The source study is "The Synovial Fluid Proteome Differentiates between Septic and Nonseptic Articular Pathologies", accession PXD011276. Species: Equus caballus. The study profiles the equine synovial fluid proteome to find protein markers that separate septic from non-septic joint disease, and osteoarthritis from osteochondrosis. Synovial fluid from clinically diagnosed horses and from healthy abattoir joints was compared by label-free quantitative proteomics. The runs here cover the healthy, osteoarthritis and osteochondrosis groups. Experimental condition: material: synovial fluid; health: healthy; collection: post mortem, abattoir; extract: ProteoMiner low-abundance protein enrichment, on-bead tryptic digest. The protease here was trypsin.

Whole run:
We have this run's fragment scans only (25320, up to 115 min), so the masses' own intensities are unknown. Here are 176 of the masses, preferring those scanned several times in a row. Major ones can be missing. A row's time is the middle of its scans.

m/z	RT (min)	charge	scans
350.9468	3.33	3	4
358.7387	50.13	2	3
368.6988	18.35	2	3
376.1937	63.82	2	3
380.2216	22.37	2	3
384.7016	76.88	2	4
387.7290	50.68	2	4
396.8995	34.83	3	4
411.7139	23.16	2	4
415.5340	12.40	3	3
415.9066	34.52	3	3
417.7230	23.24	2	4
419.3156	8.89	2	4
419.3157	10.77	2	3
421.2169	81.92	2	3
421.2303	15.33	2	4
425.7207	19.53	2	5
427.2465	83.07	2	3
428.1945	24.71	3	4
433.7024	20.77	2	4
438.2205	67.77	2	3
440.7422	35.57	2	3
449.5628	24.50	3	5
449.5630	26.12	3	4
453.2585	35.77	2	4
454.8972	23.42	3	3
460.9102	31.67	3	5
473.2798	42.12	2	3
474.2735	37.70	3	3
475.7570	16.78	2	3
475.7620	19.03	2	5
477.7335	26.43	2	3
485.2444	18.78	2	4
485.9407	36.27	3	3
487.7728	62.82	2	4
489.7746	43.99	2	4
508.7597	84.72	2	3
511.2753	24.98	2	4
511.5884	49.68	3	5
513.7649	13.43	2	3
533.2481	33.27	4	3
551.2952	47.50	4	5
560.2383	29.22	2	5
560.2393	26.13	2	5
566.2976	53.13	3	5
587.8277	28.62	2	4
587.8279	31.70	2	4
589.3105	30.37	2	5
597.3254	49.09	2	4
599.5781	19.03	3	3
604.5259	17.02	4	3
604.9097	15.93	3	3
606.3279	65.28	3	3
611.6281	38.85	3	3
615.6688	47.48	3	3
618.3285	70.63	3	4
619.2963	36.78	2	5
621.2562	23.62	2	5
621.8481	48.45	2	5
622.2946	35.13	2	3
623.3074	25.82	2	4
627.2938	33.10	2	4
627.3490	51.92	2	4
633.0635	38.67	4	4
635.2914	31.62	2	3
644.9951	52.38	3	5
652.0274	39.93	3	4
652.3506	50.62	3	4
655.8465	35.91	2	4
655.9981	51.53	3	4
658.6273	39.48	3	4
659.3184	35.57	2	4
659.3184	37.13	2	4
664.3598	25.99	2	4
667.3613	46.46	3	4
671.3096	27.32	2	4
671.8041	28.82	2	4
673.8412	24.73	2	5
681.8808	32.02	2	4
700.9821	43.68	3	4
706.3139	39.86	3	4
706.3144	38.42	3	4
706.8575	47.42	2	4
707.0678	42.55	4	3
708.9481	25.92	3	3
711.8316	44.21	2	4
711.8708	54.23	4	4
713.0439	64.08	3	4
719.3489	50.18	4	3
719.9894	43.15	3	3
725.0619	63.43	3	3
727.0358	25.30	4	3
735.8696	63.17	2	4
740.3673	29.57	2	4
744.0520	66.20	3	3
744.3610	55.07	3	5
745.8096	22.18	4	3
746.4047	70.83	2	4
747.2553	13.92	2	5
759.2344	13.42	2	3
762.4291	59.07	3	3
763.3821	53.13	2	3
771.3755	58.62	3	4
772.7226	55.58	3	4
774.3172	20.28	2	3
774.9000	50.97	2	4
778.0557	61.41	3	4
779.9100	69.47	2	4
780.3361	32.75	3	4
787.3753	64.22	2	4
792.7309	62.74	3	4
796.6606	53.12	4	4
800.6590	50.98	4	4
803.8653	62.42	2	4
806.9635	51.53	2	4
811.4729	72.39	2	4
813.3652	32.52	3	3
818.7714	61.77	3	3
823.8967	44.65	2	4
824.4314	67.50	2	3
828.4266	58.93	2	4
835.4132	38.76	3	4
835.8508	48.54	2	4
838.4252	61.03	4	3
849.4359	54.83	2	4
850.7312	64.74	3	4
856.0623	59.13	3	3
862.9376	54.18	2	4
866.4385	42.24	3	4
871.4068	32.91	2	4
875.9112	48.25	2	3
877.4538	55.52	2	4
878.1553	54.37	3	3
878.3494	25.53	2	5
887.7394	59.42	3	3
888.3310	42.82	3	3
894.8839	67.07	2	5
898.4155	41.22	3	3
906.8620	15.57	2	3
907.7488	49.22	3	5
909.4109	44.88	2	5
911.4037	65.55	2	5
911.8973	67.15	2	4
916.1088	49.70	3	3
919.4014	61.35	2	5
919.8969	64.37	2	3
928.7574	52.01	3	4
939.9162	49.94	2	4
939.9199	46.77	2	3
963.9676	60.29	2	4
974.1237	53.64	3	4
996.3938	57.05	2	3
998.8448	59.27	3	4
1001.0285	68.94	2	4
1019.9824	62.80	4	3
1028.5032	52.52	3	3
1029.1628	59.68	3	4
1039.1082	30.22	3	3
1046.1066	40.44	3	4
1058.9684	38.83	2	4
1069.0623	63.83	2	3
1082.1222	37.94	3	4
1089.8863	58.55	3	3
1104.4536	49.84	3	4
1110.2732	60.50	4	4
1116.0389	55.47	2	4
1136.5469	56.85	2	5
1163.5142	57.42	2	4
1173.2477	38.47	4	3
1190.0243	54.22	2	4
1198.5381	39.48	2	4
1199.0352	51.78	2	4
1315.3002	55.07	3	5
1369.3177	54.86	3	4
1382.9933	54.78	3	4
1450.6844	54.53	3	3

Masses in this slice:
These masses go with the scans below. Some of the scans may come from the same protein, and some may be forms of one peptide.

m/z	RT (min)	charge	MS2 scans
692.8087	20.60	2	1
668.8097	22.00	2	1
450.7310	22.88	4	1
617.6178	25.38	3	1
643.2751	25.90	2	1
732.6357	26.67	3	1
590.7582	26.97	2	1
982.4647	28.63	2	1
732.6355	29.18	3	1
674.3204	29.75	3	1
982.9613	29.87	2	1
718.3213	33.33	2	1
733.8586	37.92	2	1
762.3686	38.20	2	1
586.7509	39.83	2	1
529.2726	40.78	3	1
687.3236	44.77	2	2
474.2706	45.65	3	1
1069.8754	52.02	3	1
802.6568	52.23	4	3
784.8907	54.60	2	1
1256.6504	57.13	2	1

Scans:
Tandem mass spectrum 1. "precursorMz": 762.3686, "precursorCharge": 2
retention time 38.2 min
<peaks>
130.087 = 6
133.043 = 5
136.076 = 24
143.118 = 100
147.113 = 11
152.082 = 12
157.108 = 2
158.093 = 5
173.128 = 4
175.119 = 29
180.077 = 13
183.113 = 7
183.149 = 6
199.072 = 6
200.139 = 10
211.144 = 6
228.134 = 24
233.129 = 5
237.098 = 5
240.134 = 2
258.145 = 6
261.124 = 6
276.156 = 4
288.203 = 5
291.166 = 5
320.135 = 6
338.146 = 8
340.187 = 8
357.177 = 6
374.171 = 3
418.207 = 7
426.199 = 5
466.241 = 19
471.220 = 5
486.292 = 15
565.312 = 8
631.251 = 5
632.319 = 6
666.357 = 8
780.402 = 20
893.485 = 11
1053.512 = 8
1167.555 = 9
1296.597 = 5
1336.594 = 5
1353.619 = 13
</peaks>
Leading candidate: (cam)-LGENC(cam)INTVGSFR [0.85]
Source protein: Fibulin-1 (FBLN1, A0A3Q2GXX5)
Explained peaks: 133.043 (C(cam) immonium), 143.118 (a1), 157.108 (y1-H2O), 158.093 (y1-NH3), 175.119 (y1), 200.139 (a2), 228.134 (b2), 240.134 (int TVG-H2O), 258.145 (int TVG), 357.177 (b3), 466.241 (y4), 471.220 (b4), 565.312 (y5), 631.251 (b5), 666.357 (y6), 780.402 (y7), 893.485 (y8), 1053.512 (y9), 1167.555 (y10), 1296.597 (y11), 1336.594 (y12-NH3), 1353.619 (y12)

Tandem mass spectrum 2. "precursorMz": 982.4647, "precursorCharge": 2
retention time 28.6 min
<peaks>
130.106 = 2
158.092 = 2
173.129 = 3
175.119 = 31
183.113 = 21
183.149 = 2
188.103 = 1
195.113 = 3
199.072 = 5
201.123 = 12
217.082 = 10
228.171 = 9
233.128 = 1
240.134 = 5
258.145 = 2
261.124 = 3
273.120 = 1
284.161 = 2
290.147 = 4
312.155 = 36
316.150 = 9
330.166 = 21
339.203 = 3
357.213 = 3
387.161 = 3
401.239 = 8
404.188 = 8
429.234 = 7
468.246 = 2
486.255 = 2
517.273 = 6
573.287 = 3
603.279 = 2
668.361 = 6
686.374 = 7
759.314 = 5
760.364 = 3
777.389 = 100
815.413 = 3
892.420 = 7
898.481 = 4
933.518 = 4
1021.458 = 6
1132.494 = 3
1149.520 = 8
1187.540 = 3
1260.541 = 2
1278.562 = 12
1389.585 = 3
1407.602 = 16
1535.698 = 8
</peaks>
Leading candidate: ISEVKEEQEDPYLNDR [0.99]
Source protein: Fibulin-1 (FBLN1, A0A3Q2GXX5)
Explained peaks: 158.092 (y1-NH3), 173.129 (a2), 175.119 (y1), 183.113 (b2-H2O), 199.072 (int SE-H2O), 201.123 (b2), 217.082 (int SE), 228.171 (int VK), 233.128 (int PY-CO), 240.134 (int KE-H2O), 258.145 (int KE), 261.124 (int PY), 273.120 (y2-NH3), 290.147 (y2), 312.155 (b3-H2O), 316.150 (int SEV), 330.166 (b3), 339.203 (int EVK-H2O), 357.213 (int EVK), 387.161 (y3-NH3), 401.239 (a4), 404.188 (y3), 429.234 (b4), 486.255 (int EVKE), 517.273 (y4), 603.279 (int PYLND), 668.361 (b6-H2O), 686.374 (b6), 760.364 (y6-NH3), 777.389 (y6), 815.413 (b7), 892.420 (y7), 1021.458 (y8), 1132.494 (y9-NH3), 1149.520 (y9), 1187.540 (b10), 1260.541 (y10-H2O), 1278.562 (y10), 1389.585 (y11-H2O), 1407.602 (y11), 1535.698 (y12)

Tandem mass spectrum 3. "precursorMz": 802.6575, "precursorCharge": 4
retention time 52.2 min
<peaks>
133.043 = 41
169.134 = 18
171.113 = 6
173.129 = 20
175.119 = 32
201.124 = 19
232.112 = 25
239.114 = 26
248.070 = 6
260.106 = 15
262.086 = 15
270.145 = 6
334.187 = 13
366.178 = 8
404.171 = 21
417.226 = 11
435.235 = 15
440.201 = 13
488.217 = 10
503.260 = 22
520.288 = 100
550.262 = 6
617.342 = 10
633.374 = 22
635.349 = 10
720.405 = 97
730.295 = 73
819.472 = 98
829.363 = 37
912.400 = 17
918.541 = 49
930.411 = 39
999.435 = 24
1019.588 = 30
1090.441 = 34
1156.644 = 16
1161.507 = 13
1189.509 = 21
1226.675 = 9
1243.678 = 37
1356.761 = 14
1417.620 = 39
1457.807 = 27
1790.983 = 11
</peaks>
Leading candidate: SC(cam)RPNDVTC(cam)VLDPVHTISHTVVSLPTFR [0.99]
Source protein: Fibulin-1 (FBLN1, A0A3Q2GXX5)
Explained peaks: 133.043 (C(cam) immonium), 173.129 (int VT-CO), 175.119 (y1), 201.124 (int VT), 232.112 (int C(cam)V-CO), 239.114 (int HT), 248.070 (b2), 260.106 (int C(cam)V), 262.086 (int TC(cam)), 334.187 (int PVH), 404.171 (b3), 435.235 (int PVHT), 488.217 (int C(cam)VLD), 503.260 (y4-NH3), 520.288 (y4), 633.374 (y5), 635.349 (int PVHTIS), 720.405 (y6), 730.295 (b6), 819.472 (y7), 829.363 (b7), 912.400 (b8-H2O), 918.541 (y8), 930.411 (b8), 1019.588 (y9), 1090.441 (b9), 1156.644 (y10), 1161.507 (a10), 1189.509 (b10), 1243.678 (y11), 1356.761 (y12), 1417.620 (b12), 1457.807 (y13), 1790.983 (y16)

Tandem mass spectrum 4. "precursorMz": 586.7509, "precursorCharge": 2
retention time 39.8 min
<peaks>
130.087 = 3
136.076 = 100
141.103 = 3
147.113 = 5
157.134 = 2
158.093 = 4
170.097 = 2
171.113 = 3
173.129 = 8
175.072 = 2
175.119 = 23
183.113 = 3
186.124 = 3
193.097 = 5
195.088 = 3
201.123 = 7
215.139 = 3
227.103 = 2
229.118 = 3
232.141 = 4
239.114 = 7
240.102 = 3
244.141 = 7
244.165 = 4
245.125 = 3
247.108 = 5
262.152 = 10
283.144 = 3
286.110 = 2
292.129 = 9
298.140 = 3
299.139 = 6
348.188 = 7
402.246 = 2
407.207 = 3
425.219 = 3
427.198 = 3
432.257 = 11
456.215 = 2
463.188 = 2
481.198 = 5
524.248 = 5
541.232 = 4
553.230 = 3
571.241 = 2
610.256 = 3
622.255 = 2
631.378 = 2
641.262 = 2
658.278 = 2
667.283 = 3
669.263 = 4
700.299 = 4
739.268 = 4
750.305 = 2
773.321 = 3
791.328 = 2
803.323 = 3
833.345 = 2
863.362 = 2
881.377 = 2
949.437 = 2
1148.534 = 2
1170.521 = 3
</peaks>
Leading candidate: AGYYFDGISR, carrying an aluminium ion in place of three protons (+23.958 Da) at an undetermined site [0.90]
Source protein: Fibulin-1 (FBLN1, A0A3Q2GXX5)
Explained peaks: 136.076 (Y immonium), 158.093 (y1-NH3), 171.113 (int GI), 173.129 (int IS-CO), 175.119 (y1), 183.113 (int IS-H2O), 201.123 (int IS), 244.141 (y2-H2O), 245.125 (y2-NH3), 262.152 (y2), 292.129 (b3), 432.257 (y4), 553.230 (y5-H2O), 571.241 (y5), 700.299 (y6-H2O), 863.362 (y7-H2O), 881.377 (y7)

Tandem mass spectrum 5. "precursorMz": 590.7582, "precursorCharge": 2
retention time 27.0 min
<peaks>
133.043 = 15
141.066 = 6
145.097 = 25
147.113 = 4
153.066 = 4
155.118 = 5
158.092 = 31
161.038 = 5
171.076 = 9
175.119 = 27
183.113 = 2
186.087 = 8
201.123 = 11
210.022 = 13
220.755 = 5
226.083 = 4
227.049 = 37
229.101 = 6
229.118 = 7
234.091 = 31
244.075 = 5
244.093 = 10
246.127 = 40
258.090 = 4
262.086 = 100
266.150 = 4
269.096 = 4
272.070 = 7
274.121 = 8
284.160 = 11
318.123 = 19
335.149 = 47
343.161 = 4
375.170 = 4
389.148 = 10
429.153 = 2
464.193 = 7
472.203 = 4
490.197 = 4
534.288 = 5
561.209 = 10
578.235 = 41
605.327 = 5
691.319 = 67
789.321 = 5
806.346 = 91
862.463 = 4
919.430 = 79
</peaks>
Leading candidate: TC(cam)IDINEC(cam)R [0.99]
Source protein: Fibulin-1 (FBLN1, A0A3Q2GXX5)
Explained peaks: 133.043 (C(cam) immonium), 158.092 (y1-NH3), 175.119 (y1), 201.123 (int ID-CO), 226.083 (int NE-H2O), 229.118 (int ID), 234.091 (a2), 244.075 (b2-H2O), 244.093 (int NE), 246.127 (int C(cam)I-CO), 262.086 (b2), 274.121 (int C(cam)I), 318.123 (y2-NH3), 335.149 (y2), 343.161 (int DIN), 375.170 (b3), 389.148 (int C(cam)ID), 464.193 (y3), 472.203 (int DINE), 490.197 (b4), 561.209 (y4-NH3), 578.235 (y4), 691.319 (y5), 789.321 (y6-NH3), 806.346 (y6), 919.430 (y7)

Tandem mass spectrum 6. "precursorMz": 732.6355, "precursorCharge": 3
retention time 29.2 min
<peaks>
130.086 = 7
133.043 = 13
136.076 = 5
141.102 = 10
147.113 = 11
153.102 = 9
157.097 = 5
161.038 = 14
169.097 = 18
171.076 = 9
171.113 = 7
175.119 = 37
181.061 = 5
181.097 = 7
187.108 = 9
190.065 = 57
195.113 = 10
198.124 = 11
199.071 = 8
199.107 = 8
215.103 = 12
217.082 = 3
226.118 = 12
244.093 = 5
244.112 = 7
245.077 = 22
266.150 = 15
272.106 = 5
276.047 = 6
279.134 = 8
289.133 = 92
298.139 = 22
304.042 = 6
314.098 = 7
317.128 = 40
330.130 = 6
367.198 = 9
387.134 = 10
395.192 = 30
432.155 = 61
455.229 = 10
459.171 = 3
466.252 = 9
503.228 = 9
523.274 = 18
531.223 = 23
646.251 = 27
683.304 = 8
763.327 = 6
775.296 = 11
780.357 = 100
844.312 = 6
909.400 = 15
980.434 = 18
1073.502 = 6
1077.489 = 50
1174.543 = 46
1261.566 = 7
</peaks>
Leading candidate: (cam)-C(cam)VDVDEC(cam)SPPAEPC(cam)GPGHR [0.75]
Source protein: Fibulin-1 (FBLN1, A0A3Q2GXX5), if the peptide is right
Explained peaks: 133.043 (C(cam) immonium), 141.102 (int PA-CO), 169.097 (int PA), 175.119 (y1), 187.108 (int VD-CO), 190.065 (a1), 195.113 (int PP), 215.103 (int VD), 217.082 (int DE-CO), 245.077 (int DE), 266.150 (int PPA), 289.133 (a2), 298.139 (int PAE), 317.128 (b2), 330.130 (int DVD), 387.134 (int EPC(cam)), 395.192 (int PPAE), 432.155 (b3), 459.171 (int DVDE), 466.252 (y4), 503.228 (a4), 523.274 (y5), 531.223 (b4), 646.251 (b5), 683.304 (y6), 763.327 (y7-NH3), 775.296 (b6), 780.357 (y7), 909.400 (y8), 980.434 (y9), 1077.489 (y10), 1174.543 (y11), 1261.566 (y12)

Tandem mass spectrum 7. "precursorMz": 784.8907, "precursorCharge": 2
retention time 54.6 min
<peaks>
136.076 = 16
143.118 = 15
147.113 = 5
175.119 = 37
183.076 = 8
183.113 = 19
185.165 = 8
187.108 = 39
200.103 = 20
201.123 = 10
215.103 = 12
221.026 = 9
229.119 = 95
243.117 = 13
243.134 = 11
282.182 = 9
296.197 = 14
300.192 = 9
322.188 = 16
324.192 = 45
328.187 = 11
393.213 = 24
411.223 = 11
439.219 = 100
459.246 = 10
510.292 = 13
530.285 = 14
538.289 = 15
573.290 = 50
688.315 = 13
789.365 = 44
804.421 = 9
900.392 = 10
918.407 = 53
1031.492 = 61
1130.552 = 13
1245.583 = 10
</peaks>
Leading candidate: (pyro)-QVIDVLETDNHFR [0.99]
Source protein: Nucleobindin 2 (NUCB2, A0A9L0TMZ6)
Explained peaks: 175.119 (y1), 183.113 (a2), 187.108 (int DV-CO), 201.123 (int ID-CO), 215.103 (int DV), 229.119 (int ID), 243.134 (int LE), 296.197 (a3), 322.188 (y2), 324.192 (b3), 328.187 (int VID), 411.223 (a4), 439.219 (b4), 459.246 (y3), 510.292 (a5), 538.289 (b5), 573.290 (y4), 688.315 (y5), 789.365 (y6), 900.392 (y7-H2O), 918.407 (y7), 1031.492 (y8), 1130.552 (y9), 1245.583 (y10)

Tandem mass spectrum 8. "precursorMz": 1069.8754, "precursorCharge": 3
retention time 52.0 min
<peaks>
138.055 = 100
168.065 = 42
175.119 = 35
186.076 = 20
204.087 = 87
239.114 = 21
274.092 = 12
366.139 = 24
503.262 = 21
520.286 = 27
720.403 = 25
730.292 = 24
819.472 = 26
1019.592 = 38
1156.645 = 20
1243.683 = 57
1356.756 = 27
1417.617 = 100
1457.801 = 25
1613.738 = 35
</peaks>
Same neutral mass as scan 3, at another charge and at about the same time. The peaks in common include scan 3's y4, y6, y7, y9, y10, y11, y12 and y13.
Leading candidate: SC(cam)RPNDVTC(cam)VLDPVHTISHTVVSLPTFR [0.90]
Source protein: Fibulin-1 (FBLN1, A0A3Q2GXX5)
Explained peaks: 175.119 (y1), 239.114 (int HT), 503.262 (y4-NH3), 520.286 (y4), 720.403 (y6), 730.292 (b6), 819.472 (y7), 1019.592 (y9), 1156.645 (y10), 1243.683 (y11), 1356.756 (y12), 1417.617 (b12), 1457.801 (y13), 1613.738 (b14)

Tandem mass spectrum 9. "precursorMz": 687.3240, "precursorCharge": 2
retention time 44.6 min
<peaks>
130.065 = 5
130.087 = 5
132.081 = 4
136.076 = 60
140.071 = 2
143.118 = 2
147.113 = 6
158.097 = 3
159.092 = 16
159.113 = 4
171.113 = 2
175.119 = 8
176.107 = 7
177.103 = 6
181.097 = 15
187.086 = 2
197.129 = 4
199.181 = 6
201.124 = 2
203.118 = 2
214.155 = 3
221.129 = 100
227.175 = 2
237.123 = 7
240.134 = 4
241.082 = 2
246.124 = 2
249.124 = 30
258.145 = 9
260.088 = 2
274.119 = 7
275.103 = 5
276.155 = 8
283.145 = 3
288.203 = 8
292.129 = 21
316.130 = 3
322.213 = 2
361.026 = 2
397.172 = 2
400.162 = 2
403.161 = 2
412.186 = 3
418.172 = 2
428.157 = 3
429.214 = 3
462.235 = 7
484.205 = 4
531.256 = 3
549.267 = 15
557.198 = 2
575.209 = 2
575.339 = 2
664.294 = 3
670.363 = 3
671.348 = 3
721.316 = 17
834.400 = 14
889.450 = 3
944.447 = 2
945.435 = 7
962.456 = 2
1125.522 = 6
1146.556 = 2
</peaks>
Leading candidate: TFYQIGDSWEK [0.99]
Source protein: Fibronectin (FN1, Q28377)
Explained peaks: 130.087 (y1-NH3), 136.076 (Y immonium), 143.118 (int IG-CO), 147.113 (y1), 159.092 (W immonium), 171.113 (int IG), 221.129 (a2), 246.124 (int SW-CO), 249.124 (b2), 258.145 (y2-H2O), 260.088 (int GDS), 274.119 (int SW), 276.155 (y2), 292.129 (int YQ), 316.130 (int WE), 403.161 (int SWE), 412.186 (b3), 462.235 (y3), 531.256 (y4-H2O), 549.267 (y4), 664.294 (y5), 721.316 (y6), 834.400 (y7), 944.447 (y8-H2O), 945.435 (y8-NH3), 962.456 (y8), 1125.522 (y9)

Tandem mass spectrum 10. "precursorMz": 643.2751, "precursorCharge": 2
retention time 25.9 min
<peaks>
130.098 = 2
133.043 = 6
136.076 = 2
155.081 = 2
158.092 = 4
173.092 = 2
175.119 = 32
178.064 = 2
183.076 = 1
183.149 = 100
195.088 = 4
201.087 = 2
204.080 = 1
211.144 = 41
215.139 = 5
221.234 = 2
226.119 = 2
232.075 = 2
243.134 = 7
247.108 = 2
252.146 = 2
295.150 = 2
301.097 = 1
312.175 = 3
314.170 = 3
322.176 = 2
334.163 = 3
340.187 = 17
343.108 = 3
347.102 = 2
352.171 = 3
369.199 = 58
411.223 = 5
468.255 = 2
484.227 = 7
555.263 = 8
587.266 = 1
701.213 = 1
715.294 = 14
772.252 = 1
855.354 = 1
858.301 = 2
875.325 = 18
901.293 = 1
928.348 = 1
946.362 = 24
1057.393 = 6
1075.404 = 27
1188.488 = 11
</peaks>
Leading candidate: PLEAC(cam)C(cam)ADGHR [0.99]
Source protein: Fibulin-1 (FBLN1, A0A3Q2GXX5)
Explained peaks: 133.043 (C(cam) immonium), 158.092 (y1-NH3), 173.092 (int EA-CO), 175.119 (y1), 183.076 (int EA-H2O), 183.149 (a2), 195.088 (int GH), 201.087 (int EA), 204.080 (int AC(cam)-CO), 211.144 (b2), 215.139 (int LE-CO), 232.075 (int AC(cam)), 243.134 (int LE), 295.150 (y2-NH3), 312.175 (y2), 314.170 (int LEA), 322.176 (b3-H2O), 340.187 (b3), 347.102 (int C(cam)AD), 352.171 (y3-NH3), 369.199 (y3), 411.223 (b4), 484.227 (y4), 555.263 (y5), 715.294 (y6), 858.301 (y7-NH3), 875.325 (y7), 928.348 (y8-H2O), 946.362 (y8), 1057.393 (y9-H2O), 1075.404 (y9), 1188.488 (y10)

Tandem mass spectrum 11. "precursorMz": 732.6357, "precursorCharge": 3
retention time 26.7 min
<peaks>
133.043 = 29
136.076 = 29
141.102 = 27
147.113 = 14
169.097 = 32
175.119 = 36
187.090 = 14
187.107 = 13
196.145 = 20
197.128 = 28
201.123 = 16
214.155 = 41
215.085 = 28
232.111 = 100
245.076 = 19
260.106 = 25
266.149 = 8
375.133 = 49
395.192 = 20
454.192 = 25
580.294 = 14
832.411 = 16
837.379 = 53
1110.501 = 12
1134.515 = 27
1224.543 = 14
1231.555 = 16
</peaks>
Leading candidate: C(cam)VDVDEC(cam)SPPAEPC(cam)GPGH(cam)R [0.35]
Source protein: Fibulin-1 (FBLN1, A0A3Q2GXX5), if the peptide is right
Explained peaks: 133.043 (a1), 141.102 (int PA-CO), 169.097 (int PA), 175.119 (y1), 232.111 (a2), 245.076 (int DE), 260.106 (b2), 266.149 (int PPA), 375.133 (b3), 395.192 (int PPAE), 580.294 (y5), 837.379 (y7), 1134.515 (y10), 1231.555 (y11)

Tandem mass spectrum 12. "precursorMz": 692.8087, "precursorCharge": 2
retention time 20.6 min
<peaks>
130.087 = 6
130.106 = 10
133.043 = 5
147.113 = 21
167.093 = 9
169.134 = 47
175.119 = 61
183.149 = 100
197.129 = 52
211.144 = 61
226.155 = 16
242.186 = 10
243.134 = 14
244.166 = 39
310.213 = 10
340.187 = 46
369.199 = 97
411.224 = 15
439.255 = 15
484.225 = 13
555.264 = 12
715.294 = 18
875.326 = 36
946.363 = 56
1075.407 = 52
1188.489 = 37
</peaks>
Against scan 10, this peptide measures about 99.07 Da heavier. Recurring here: that scan's y3, y4, y5, y6, y7, y8, y9 and y10. Moved by the same mass: scan 10's b2 to 310.213 (b3 here), b3 to 439.255 (b4 here).
Leading candidate: VPLEAC(cam)C(cam)ADGHR [0.99]
Source protein: Fibulin-1 (FBLN1, A0A3Q2GXX5)
Explained peaks: 133.043 (C(cam) immonium), 169.134 (a2), 175.119 (y1), 183.149 (int PL-CO), 197.129 (b2), 211.144 (int PL), 243.134 (int LE), 310.213 (b3), 340.187 (int PLE), 369.199 (y3), 411.224 (int PLEA), 439.255 (b4), 484.225 (y4), 555.264 (y5), 715.294 (y6), 875.326 (y7), 946.363 (y8), 1075.407 (y9), 1188.489 (y10)

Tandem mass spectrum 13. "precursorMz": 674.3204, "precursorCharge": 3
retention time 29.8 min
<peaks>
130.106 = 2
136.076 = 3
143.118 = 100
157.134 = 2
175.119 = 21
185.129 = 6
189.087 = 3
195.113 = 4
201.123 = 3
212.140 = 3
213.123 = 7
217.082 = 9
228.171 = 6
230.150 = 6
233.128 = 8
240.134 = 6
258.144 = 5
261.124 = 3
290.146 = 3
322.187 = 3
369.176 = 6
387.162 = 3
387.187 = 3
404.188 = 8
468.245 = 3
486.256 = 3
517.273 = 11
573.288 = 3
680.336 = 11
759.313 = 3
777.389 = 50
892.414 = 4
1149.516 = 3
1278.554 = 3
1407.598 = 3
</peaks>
Compared with scan 2, the neutral mass is about 57.02 Da heavier. Recurring here: scan 2's y2, y3, y4, y6, y7, y9, y10 and y11. Moved by the same mass: scan 2's b2 to 258.144, b3 to 387.187, b4 to 486.256.
Leading candidate: (cam)-ISEVKEEQEDPYLNDR [0.75]
Source protein: Fibulin-1 (FBLN1, A0A3Q2GXX5), if the peptide is right
Explained peaks: 136.076 (Y immonium), 143.118 (a1), 175.119 (y1), 189.087 (int SE-CO), 217.082 (int SE), 228.171 (int VK), 230.150 (a2), 233.128 (int PY-CO), 240.134 (b2-H2O), 258.144 (b2), 261.124 (int PY), 290.146 (y2), 369.176 (b3-H2O), 387.162 (y3-NH3), 387.187 (b3), 404.188 (y3), 468.245 (b4-H2O), 486.256 (b4), 517.273 (y4), 680.336 (y5), 777.389 (y6), 892.414 (y7), 1149.516 (y9), 1278.554 (y10), 1407.598 (y11)

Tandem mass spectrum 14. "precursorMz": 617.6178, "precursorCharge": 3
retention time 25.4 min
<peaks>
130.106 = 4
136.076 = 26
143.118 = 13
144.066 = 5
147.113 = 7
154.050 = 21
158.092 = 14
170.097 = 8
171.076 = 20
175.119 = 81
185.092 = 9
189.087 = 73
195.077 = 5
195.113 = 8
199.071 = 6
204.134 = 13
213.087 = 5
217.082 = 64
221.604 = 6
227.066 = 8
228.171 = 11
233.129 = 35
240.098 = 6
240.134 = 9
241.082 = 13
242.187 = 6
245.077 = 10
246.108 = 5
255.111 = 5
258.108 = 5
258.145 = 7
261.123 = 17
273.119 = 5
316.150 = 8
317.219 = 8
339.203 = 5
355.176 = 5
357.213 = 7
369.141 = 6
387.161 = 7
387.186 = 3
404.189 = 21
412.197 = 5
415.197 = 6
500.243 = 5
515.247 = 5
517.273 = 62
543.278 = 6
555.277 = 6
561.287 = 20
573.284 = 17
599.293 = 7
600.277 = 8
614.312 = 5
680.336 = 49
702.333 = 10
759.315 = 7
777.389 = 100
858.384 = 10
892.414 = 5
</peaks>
Relative to scan 2, the neutral mass is about 113.08 Da lighter. Shared peaks include scan 2's y1, y3, y4, y6 and y7. Moved by the same mass: scan 2's b3 to 217.082 (b2 here), b4 to 316.150 (b3 here), b6 to 573.284 (b5 here), b7 to 702.333 (b6 here).
Leading candidate: SEVKEEQEDPYLNDR [0.99]
Source protein: Fibulin-1 (FBLN1, A0A3Q2GXX5)
Explained peaks: 136.076 (Y immonium), 158.092 (y1-NH3), 175.119 (y1), 185.092 (int DP-CO), 189.087 (a2), 199.071 (b2-H2O), 213.087 (int DP), 217.082 (b2), 227.066 (int ED-H2O), 228.171 (int VK), 233.129 (int PY-CO), 240.098 (int EQ-H2O), 240.134 (int KE-H2O), 245.077 (int ED), 258.108 (int EQ), 258.145 (int KE), 261.123 (int PY), 273.119 (y2-NH3), 316.150 (b3), 339.203 (int EVK-H2O), 357.213 (int EVK), 387.161 (y3-NH3), 387.186 (int KEE), 404.189 (y3), 500.243 (y4-NH3), 515.247 (int KEEQ), 517.273 (y4), 555.277 (b5-H2O), 573.284 (b5), 680.336 (y5), 702.333 (b6), 777.389 (y6), 892.414 (y7)

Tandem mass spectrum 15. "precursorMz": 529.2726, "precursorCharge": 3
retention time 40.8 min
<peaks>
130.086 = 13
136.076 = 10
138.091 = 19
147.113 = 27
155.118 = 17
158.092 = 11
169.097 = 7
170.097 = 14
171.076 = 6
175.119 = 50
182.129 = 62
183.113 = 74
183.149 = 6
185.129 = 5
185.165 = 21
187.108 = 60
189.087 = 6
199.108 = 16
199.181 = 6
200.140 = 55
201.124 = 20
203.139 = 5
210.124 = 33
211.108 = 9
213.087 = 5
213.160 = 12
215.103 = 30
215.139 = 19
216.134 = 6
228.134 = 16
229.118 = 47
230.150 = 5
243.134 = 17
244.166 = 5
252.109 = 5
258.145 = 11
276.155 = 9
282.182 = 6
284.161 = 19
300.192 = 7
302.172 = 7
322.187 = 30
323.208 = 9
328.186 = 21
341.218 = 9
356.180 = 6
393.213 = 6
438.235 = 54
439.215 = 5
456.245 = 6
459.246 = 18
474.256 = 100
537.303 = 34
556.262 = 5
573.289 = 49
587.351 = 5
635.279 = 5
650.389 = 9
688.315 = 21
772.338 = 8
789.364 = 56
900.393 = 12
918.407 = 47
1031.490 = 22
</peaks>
Relative to scan 7, this peptide measures about 17.03 Da heavier. The peaks in common include that scan's y1, y2, y3, y4, y5, y6, y7 and y8. Moved by the same mass: that scan's b3 to 341.218, b4 to 456.245.
Leading candidate: QVIDVLETDNHFR [0.99]
Source protein: Nucleobindin 2 (NUCB2, A0A9L0TMZ6)
Explained peaks: 158.092 (y1-NH3), 175.119 (y1), 185.165 (int VI-CO), 187.108 (int DV-CO), 200.140 (a2), 201.124 (int ID-CO), 210.124 (b2-H2O), 211.108 (b2-NH3), 213.160 (int VI), 215.103 (int DV), 215.139 (int LE-CO), 228.134 (b2), 229.118 (int ID), 243.134 (int LE), 252.109 (int NH), 322.187 (y2), 323.208 (b3-H2O), 328.186 (int VID), 341.218 (b3), 438.235 (b4-H2O), 439.215 (b4-NH3), 456.245 (b4), 459.246 (y3), 537.303 (b5-H2O), 556.262 (y4-NH3), 573.289 (y4), 650.389 (b6-H2O), 688.315 (y5), 772.338 (y6-NH3), 789.364 (y6), 900.393 (y7-H2O), 918.407 (y7), 1031.490 (y8)

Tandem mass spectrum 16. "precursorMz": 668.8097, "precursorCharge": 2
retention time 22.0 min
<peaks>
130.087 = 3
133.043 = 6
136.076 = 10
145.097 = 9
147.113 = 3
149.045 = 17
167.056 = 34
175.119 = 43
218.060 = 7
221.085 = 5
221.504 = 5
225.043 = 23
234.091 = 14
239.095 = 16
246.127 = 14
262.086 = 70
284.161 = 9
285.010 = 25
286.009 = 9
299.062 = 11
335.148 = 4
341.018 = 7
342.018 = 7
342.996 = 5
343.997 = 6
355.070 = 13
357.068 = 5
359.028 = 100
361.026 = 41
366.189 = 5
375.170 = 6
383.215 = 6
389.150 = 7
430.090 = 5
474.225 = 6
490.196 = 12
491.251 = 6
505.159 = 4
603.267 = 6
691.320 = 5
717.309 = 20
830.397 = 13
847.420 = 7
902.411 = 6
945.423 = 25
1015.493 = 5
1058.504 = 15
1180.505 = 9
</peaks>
Relative to scan 5, this peptide measures about 156.10 Da heavier. The peaks in common include that scan's b2, b3, b4 and y1. Moved by the same mass: that scan's y2 to 491.251 (y3 here), y5 to 847.420 (y6 here).
Leading candidate: TC(cam)IDINEC(cam)RR [0.99]
Source protein: Fibulin-1 (FBLN1, A0A3Q2GXX5)
Explained peaks: 133.043 (C(cam) immonium), 175.119 (y1), 234.091 (a2), 262.086 (b2), 375.170 (b3), 389.150 (int C(cam)ID), 474.225 (y3-NH3), 490.196 (b4), 491.251 (y3), 603.267 (y4-NH3), 830.397 (y6-NH3), 847.420 (y6), 945.423 (y7-NH3), 1058.504 (y8-NH3)

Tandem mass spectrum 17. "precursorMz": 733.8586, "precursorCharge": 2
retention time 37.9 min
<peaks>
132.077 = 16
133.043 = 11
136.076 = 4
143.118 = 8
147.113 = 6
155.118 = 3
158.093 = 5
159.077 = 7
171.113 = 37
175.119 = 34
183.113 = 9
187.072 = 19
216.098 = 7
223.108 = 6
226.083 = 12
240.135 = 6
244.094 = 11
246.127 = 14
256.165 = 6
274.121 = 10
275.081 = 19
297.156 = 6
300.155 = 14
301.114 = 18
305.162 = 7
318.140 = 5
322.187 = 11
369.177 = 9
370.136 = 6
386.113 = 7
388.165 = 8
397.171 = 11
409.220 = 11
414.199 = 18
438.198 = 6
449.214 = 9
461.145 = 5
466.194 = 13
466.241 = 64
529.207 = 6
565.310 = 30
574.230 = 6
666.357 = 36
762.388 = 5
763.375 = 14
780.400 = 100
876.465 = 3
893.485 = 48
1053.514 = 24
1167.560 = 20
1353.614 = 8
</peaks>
Relative to scan 1, the neutral mass is about 57.02 Da lighter. The peaks in common include that scan's y4, y5, y6, y7, y8, y9, y10 and y12. Shifted by that mass: that scan's b2 to 171.113, b3 to 300.155, b4 to 414.199, b5 to 574.230.
Leading candidate: LGENC(cam)INTVGSFR [0.99]
Source protein: Fibulin-1 (FBLN1, A0A3Q2GXX5)
Explained peaks: 133.043 (C(cam) immonium), 143.118 (a2), 158.093 (y1-NH3), 159.077 (int GE-CO), 171.113 (b2), 175.119 (y1), 187.072 (int GE), 216.098 (int NT), 226.083 (int EN-H2O), 244.094 (int EN), 246.127 (int C(cam)I-CO), 274.121 (int C(cam)I), 275.081 (int NC(cam)), 300.155 (b3), 301.114 (int GEN), 305.162 (y2-NH3), 322.187 (y2), 388.165 (int NC(cam)I), 397.171 (b4-NH3), 409.220 (y3), 414.199 (b4), 449.214 (y4-NH3), 461.145 (int GENC(cam)), 466.241 (y4), 565.310 (y5), 574.230 (b5), 666.357 (y6), 762.388 (y7-H2O), 763.375 (y7-NH3), 780.400 (y7), 876.465 (y8-NH3), 893.485 (y8), 1053.514 (y9), 1167.560 (y10), 1353.614 (y12)

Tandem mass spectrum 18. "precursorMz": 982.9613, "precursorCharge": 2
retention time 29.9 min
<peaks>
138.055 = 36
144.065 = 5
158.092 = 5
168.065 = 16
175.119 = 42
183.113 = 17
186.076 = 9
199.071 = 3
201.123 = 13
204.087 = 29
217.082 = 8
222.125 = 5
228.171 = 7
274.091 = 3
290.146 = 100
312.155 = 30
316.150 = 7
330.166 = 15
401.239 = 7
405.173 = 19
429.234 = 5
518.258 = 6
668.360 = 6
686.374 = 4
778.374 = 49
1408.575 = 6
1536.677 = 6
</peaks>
Relative to scan 2, the neutral mass is about 0.99 Da heavier. The peaks in common include that scan's b2, b3, b4, b6, y1 and y2. Moved by the same mass: scan 2's y3 to 405.173, y4 to 518.258, y6 to 778.374, y11 to 1408.575, y12 to 1536.677.
Leading candidate: ISEVKEEQEDPYLN(deam)DR [0.99]
Source protein: Fibulin-1 (FBLN1, A0A3Q2GXX5)
Explained peaks: 158.092 (y1-NH3), 175.119 (y1), 183.113 (b2-H2O), 199.071 (int SE-H2O), 201.123 (b2), 217.082 (int SE), 228.171 (int VK), 290.146 (y2), 312.155 (b3-H2O), 316.150 (int SEV), 330.166 (b3), 401.239 (a4), 405.173 (y3), 429.234 (b4), 518.258 (y4), 668.360 (b6-H2O), 686.374 (b6), 778.374 (y6), 1408.575 (y11), 1536.677 (y12)

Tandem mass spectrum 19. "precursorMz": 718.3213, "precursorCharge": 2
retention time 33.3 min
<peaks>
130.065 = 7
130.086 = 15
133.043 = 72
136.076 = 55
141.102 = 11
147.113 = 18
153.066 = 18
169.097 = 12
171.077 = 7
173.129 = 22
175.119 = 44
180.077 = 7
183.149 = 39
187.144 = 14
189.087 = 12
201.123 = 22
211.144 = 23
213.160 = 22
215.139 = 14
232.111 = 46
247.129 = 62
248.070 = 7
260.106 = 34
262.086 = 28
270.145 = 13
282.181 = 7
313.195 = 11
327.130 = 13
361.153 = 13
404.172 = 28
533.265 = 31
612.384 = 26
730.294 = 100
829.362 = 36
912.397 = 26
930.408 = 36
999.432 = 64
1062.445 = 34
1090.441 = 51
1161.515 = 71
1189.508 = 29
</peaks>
Relative to scan 3, this peptide measures about 1771.97 Da lighter. The peaks in common include scan 3's b2, b3, b6, b7, b8, b9 and b10.
Leading candidate: SC(cam)RPNDVTC(cam)VLD [0.99]
Source protein: Fibulin-1 (FBLN1, A0A3Q2GXX5)
Explained peaks: 133.043 (C(cam) immonium), 247.129 (y2), 248.070 (b2), 327.130 (int PND), 361.153 (int VTC(cam)), 404.172 (b3), 730.294 (b6), 829.362 (b7), 912.397 (b8-H2O), 930.408 (b8), 1062.445 (a9), 1090.441 (b9), 1161.515 (a10), 1189.508 (b10)

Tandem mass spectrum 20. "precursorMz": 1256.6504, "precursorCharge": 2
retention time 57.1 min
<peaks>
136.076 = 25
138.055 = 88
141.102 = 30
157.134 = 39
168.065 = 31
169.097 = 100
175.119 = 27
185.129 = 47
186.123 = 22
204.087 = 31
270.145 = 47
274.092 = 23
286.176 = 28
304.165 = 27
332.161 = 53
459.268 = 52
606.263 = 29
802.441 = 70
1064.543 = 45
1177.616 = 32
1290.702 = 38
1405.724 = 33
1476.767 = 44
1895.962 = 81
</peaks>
Leading candidate: AITPAYPANHADIIFDITEGNLR [0.99]
Source protein: Fibulin-1 (FBLN1, A0A3Q2GXX5)
Explained peaks: 136.076 (Y immonium), 141.102 (int PA-CO), 157.134 (a2), 169.097 (int PA), 175.119 (y1), 185.129 (b2), 270.145 (int TPA), 286.176 (b3), 332.161 (int PAY), 459.268 (y4), 606.263 (int PANHAD), 802.441 (y7), 1064.543 (y9), 1177.616 (y10), 1290.702 (y11), 1405.724 (y12), 1476.767 (y13), 1895.962 (y17)

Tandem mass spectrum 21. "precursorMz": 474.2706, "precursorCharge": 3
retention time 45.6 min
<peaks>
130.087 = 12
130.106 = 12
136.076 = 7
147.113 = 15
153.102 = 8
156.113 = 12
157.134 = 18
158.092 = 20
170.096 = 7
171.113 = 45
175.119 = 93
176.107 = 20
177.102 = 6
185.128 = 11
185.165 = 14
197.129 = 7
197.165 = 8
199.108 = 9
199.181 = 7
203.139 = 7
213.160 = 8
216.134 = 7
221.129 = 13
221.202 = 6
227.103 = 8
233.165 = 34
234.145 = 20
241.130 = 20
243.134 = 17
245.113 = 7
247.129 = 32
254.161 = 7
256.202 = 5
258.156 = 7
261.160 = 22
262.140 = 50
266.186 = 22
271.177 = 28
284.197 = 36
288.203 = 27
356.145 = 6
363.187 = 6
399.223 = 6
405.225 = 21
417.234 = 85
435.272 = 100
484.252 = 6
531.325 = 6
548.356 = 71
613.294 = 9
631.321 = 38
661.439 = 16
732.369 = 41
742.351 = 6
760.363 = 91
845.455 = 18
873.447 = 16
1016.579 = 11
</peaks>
Leading candidate: FTRPEEIIFLR [0.99]
Source protein: Fibulin-1 (FBLN1, A0A3Q2GXX5)
Explained peaks: 158.092 (y1-NH3), 175.119 (y1), 199.108 (int PE-CO), 221.129 (a2), 227.103 (int PE), 233.165 (int IF-CO), 243.134 (int EI), 254.161 (int RP), 258.156 (int TR), 261.160 (int IF), 271.177 (y2-NH3), 288.203 (y2), 356.145 (int PEE), 405.225 (b3), 435.272 (y3), 484.252 (int TRPE), 531.325 (y4-NH3), 548.356 (y4), 631.321 (b5), 661.439 (y5), 732.369 (a6), 742.351 (b6-H2O), 760.363 (b6), 845.455 (a7), 873.447 (b7), 1016.579 (y8)

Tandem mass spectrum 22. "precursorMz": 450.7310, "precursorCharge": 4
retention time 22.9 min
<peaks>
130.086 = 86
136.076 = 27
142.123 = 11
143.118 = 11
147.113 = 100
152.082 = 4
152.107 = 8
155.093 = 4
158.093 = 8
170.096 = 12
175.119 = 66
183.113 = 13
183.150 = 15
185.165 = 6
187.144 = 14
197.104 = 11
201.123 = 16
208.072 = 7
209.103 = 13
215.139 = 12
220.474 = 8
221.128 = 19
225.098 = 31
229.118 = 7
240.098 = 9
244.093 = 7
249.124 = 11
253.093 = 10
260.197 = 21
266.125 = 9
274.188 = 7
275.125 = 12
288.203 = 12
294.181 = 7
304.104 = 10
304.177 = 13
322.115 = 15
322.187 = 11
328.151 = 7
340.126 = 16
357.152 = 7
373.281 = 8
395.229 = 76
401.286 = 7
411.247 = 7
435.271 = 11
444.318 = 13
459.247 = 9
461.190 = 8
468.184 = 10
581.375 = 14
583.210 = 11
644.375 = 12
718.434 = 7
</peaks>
Leading candidate: LDSHQDTGIDHHALLK [0.90]
Source protein: Nucleobindin 2 (NUCB2, A0A9L0TMZ6)
Explained peaks: 130.086 (y1-NH3), 147.113 (y1), 187.144 (y3++), 201.123 (a2), 229.118 (b2), 260.197 (y2), 322.115 (int DSH-H2O), 322.187 (int HAL), 340.126 (int DSH), 373.281 (y3), 435.271 (int HALL), 444.318 (y4), 459.247 (int HHAL), 461.190 (int DHHA), 468.184 (int DSHQ), 581.375 (y5), 718.434 (y6)

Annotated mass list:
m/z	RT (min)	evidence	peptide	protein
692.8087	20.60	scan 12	VPLEAC(cam)C(cam)ADGHR	FBLN1
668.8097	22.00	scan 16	TC(cam)IDINEC(cam)RR	FBLN1
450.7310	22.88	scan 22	LDSHQDTGIDHHALLK	NUCB2
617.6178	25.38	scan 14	SEVKEEQEDPYLNDR	FBLN1
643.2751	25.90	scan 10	PLEAC(cam)C(cam)ADGHR	FBLN1
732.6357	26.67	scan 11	C(cam)VDVDEC(cam)SPPAEPC(cam)GPGH(cam)R (only a guess)	FBLN1, if the peptide is right
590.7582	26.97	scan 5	TC(cam)IDINEC(cam)R	FBLN1
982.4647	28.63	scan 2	ISEVKEEQEDPYLNDR	FBLN1
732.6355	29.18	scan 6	(cam)-C(cam)VDVDEC(cam)SPPAEPC(cam)GPGHR (uncertain)	FBLN1, if the peptide is right
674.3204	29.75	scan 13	(cam)-ISEVKEEQEDPYLNDR (uncertain)	FBLN1, if the peptide is right
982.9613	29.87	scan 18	ISEVKEEQEDPYLN(deam)DR	FBLN1
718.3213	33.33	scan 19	SC(cam)RPNDVTC(cam)VLD	FBLN1
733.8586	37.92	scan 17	LGENC(cam)INTVGSFR	FBLN1
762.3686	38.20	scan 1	(cam)-LGENC(cam)INTVGSFR	FBLN1
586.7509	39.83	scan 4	AGYYFDGISR, carrying an aluminium ion in place of three protons (+23.958 Da) at an undetermined site	FBLN1
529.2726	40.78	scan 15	QVIDVLETDNHFR	NUCB2
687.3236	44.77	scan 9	TFYQIGDSWEK	FN1
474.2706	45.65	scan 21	FTRPEEIIFLR	FBLN1
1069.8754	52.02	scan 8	SC(cam)RPNDVTC(cam)VLDPVHTISHTVVSLPTFR	FBLN1
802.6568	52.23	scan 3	SC(cam)RPNDVTC(cam)VLDPVHTISHTVVSLPTFR	FBLN1
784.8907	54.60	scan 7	(pyro)-QVIDVLETDNHFR	NUCB2
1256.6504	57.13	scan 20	AITPAYPANHADIIFDITEGNLR	FBLN1

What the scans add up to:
- Scans 1, 2, 3, 4, 5, 8, 10, 12, 14, 16, 17, 18, 19, 20 and 21: 12 peptides of Fibulin-1 (FBLN1, A0A3Q2GXX5). These scans cover residues 30-41, 166-181, 231-243, 388-407, 582-609 and 611-644 of its 705 residues. Scans 6, 11 and 13 may belong here too.
- Scans 7, 15 and 22: 2 peptides of Nucleobindin 2 (NUCB2, A0A9L0TMZ6). These scans cover residues 60-72 and 122-137 of its 509 residues.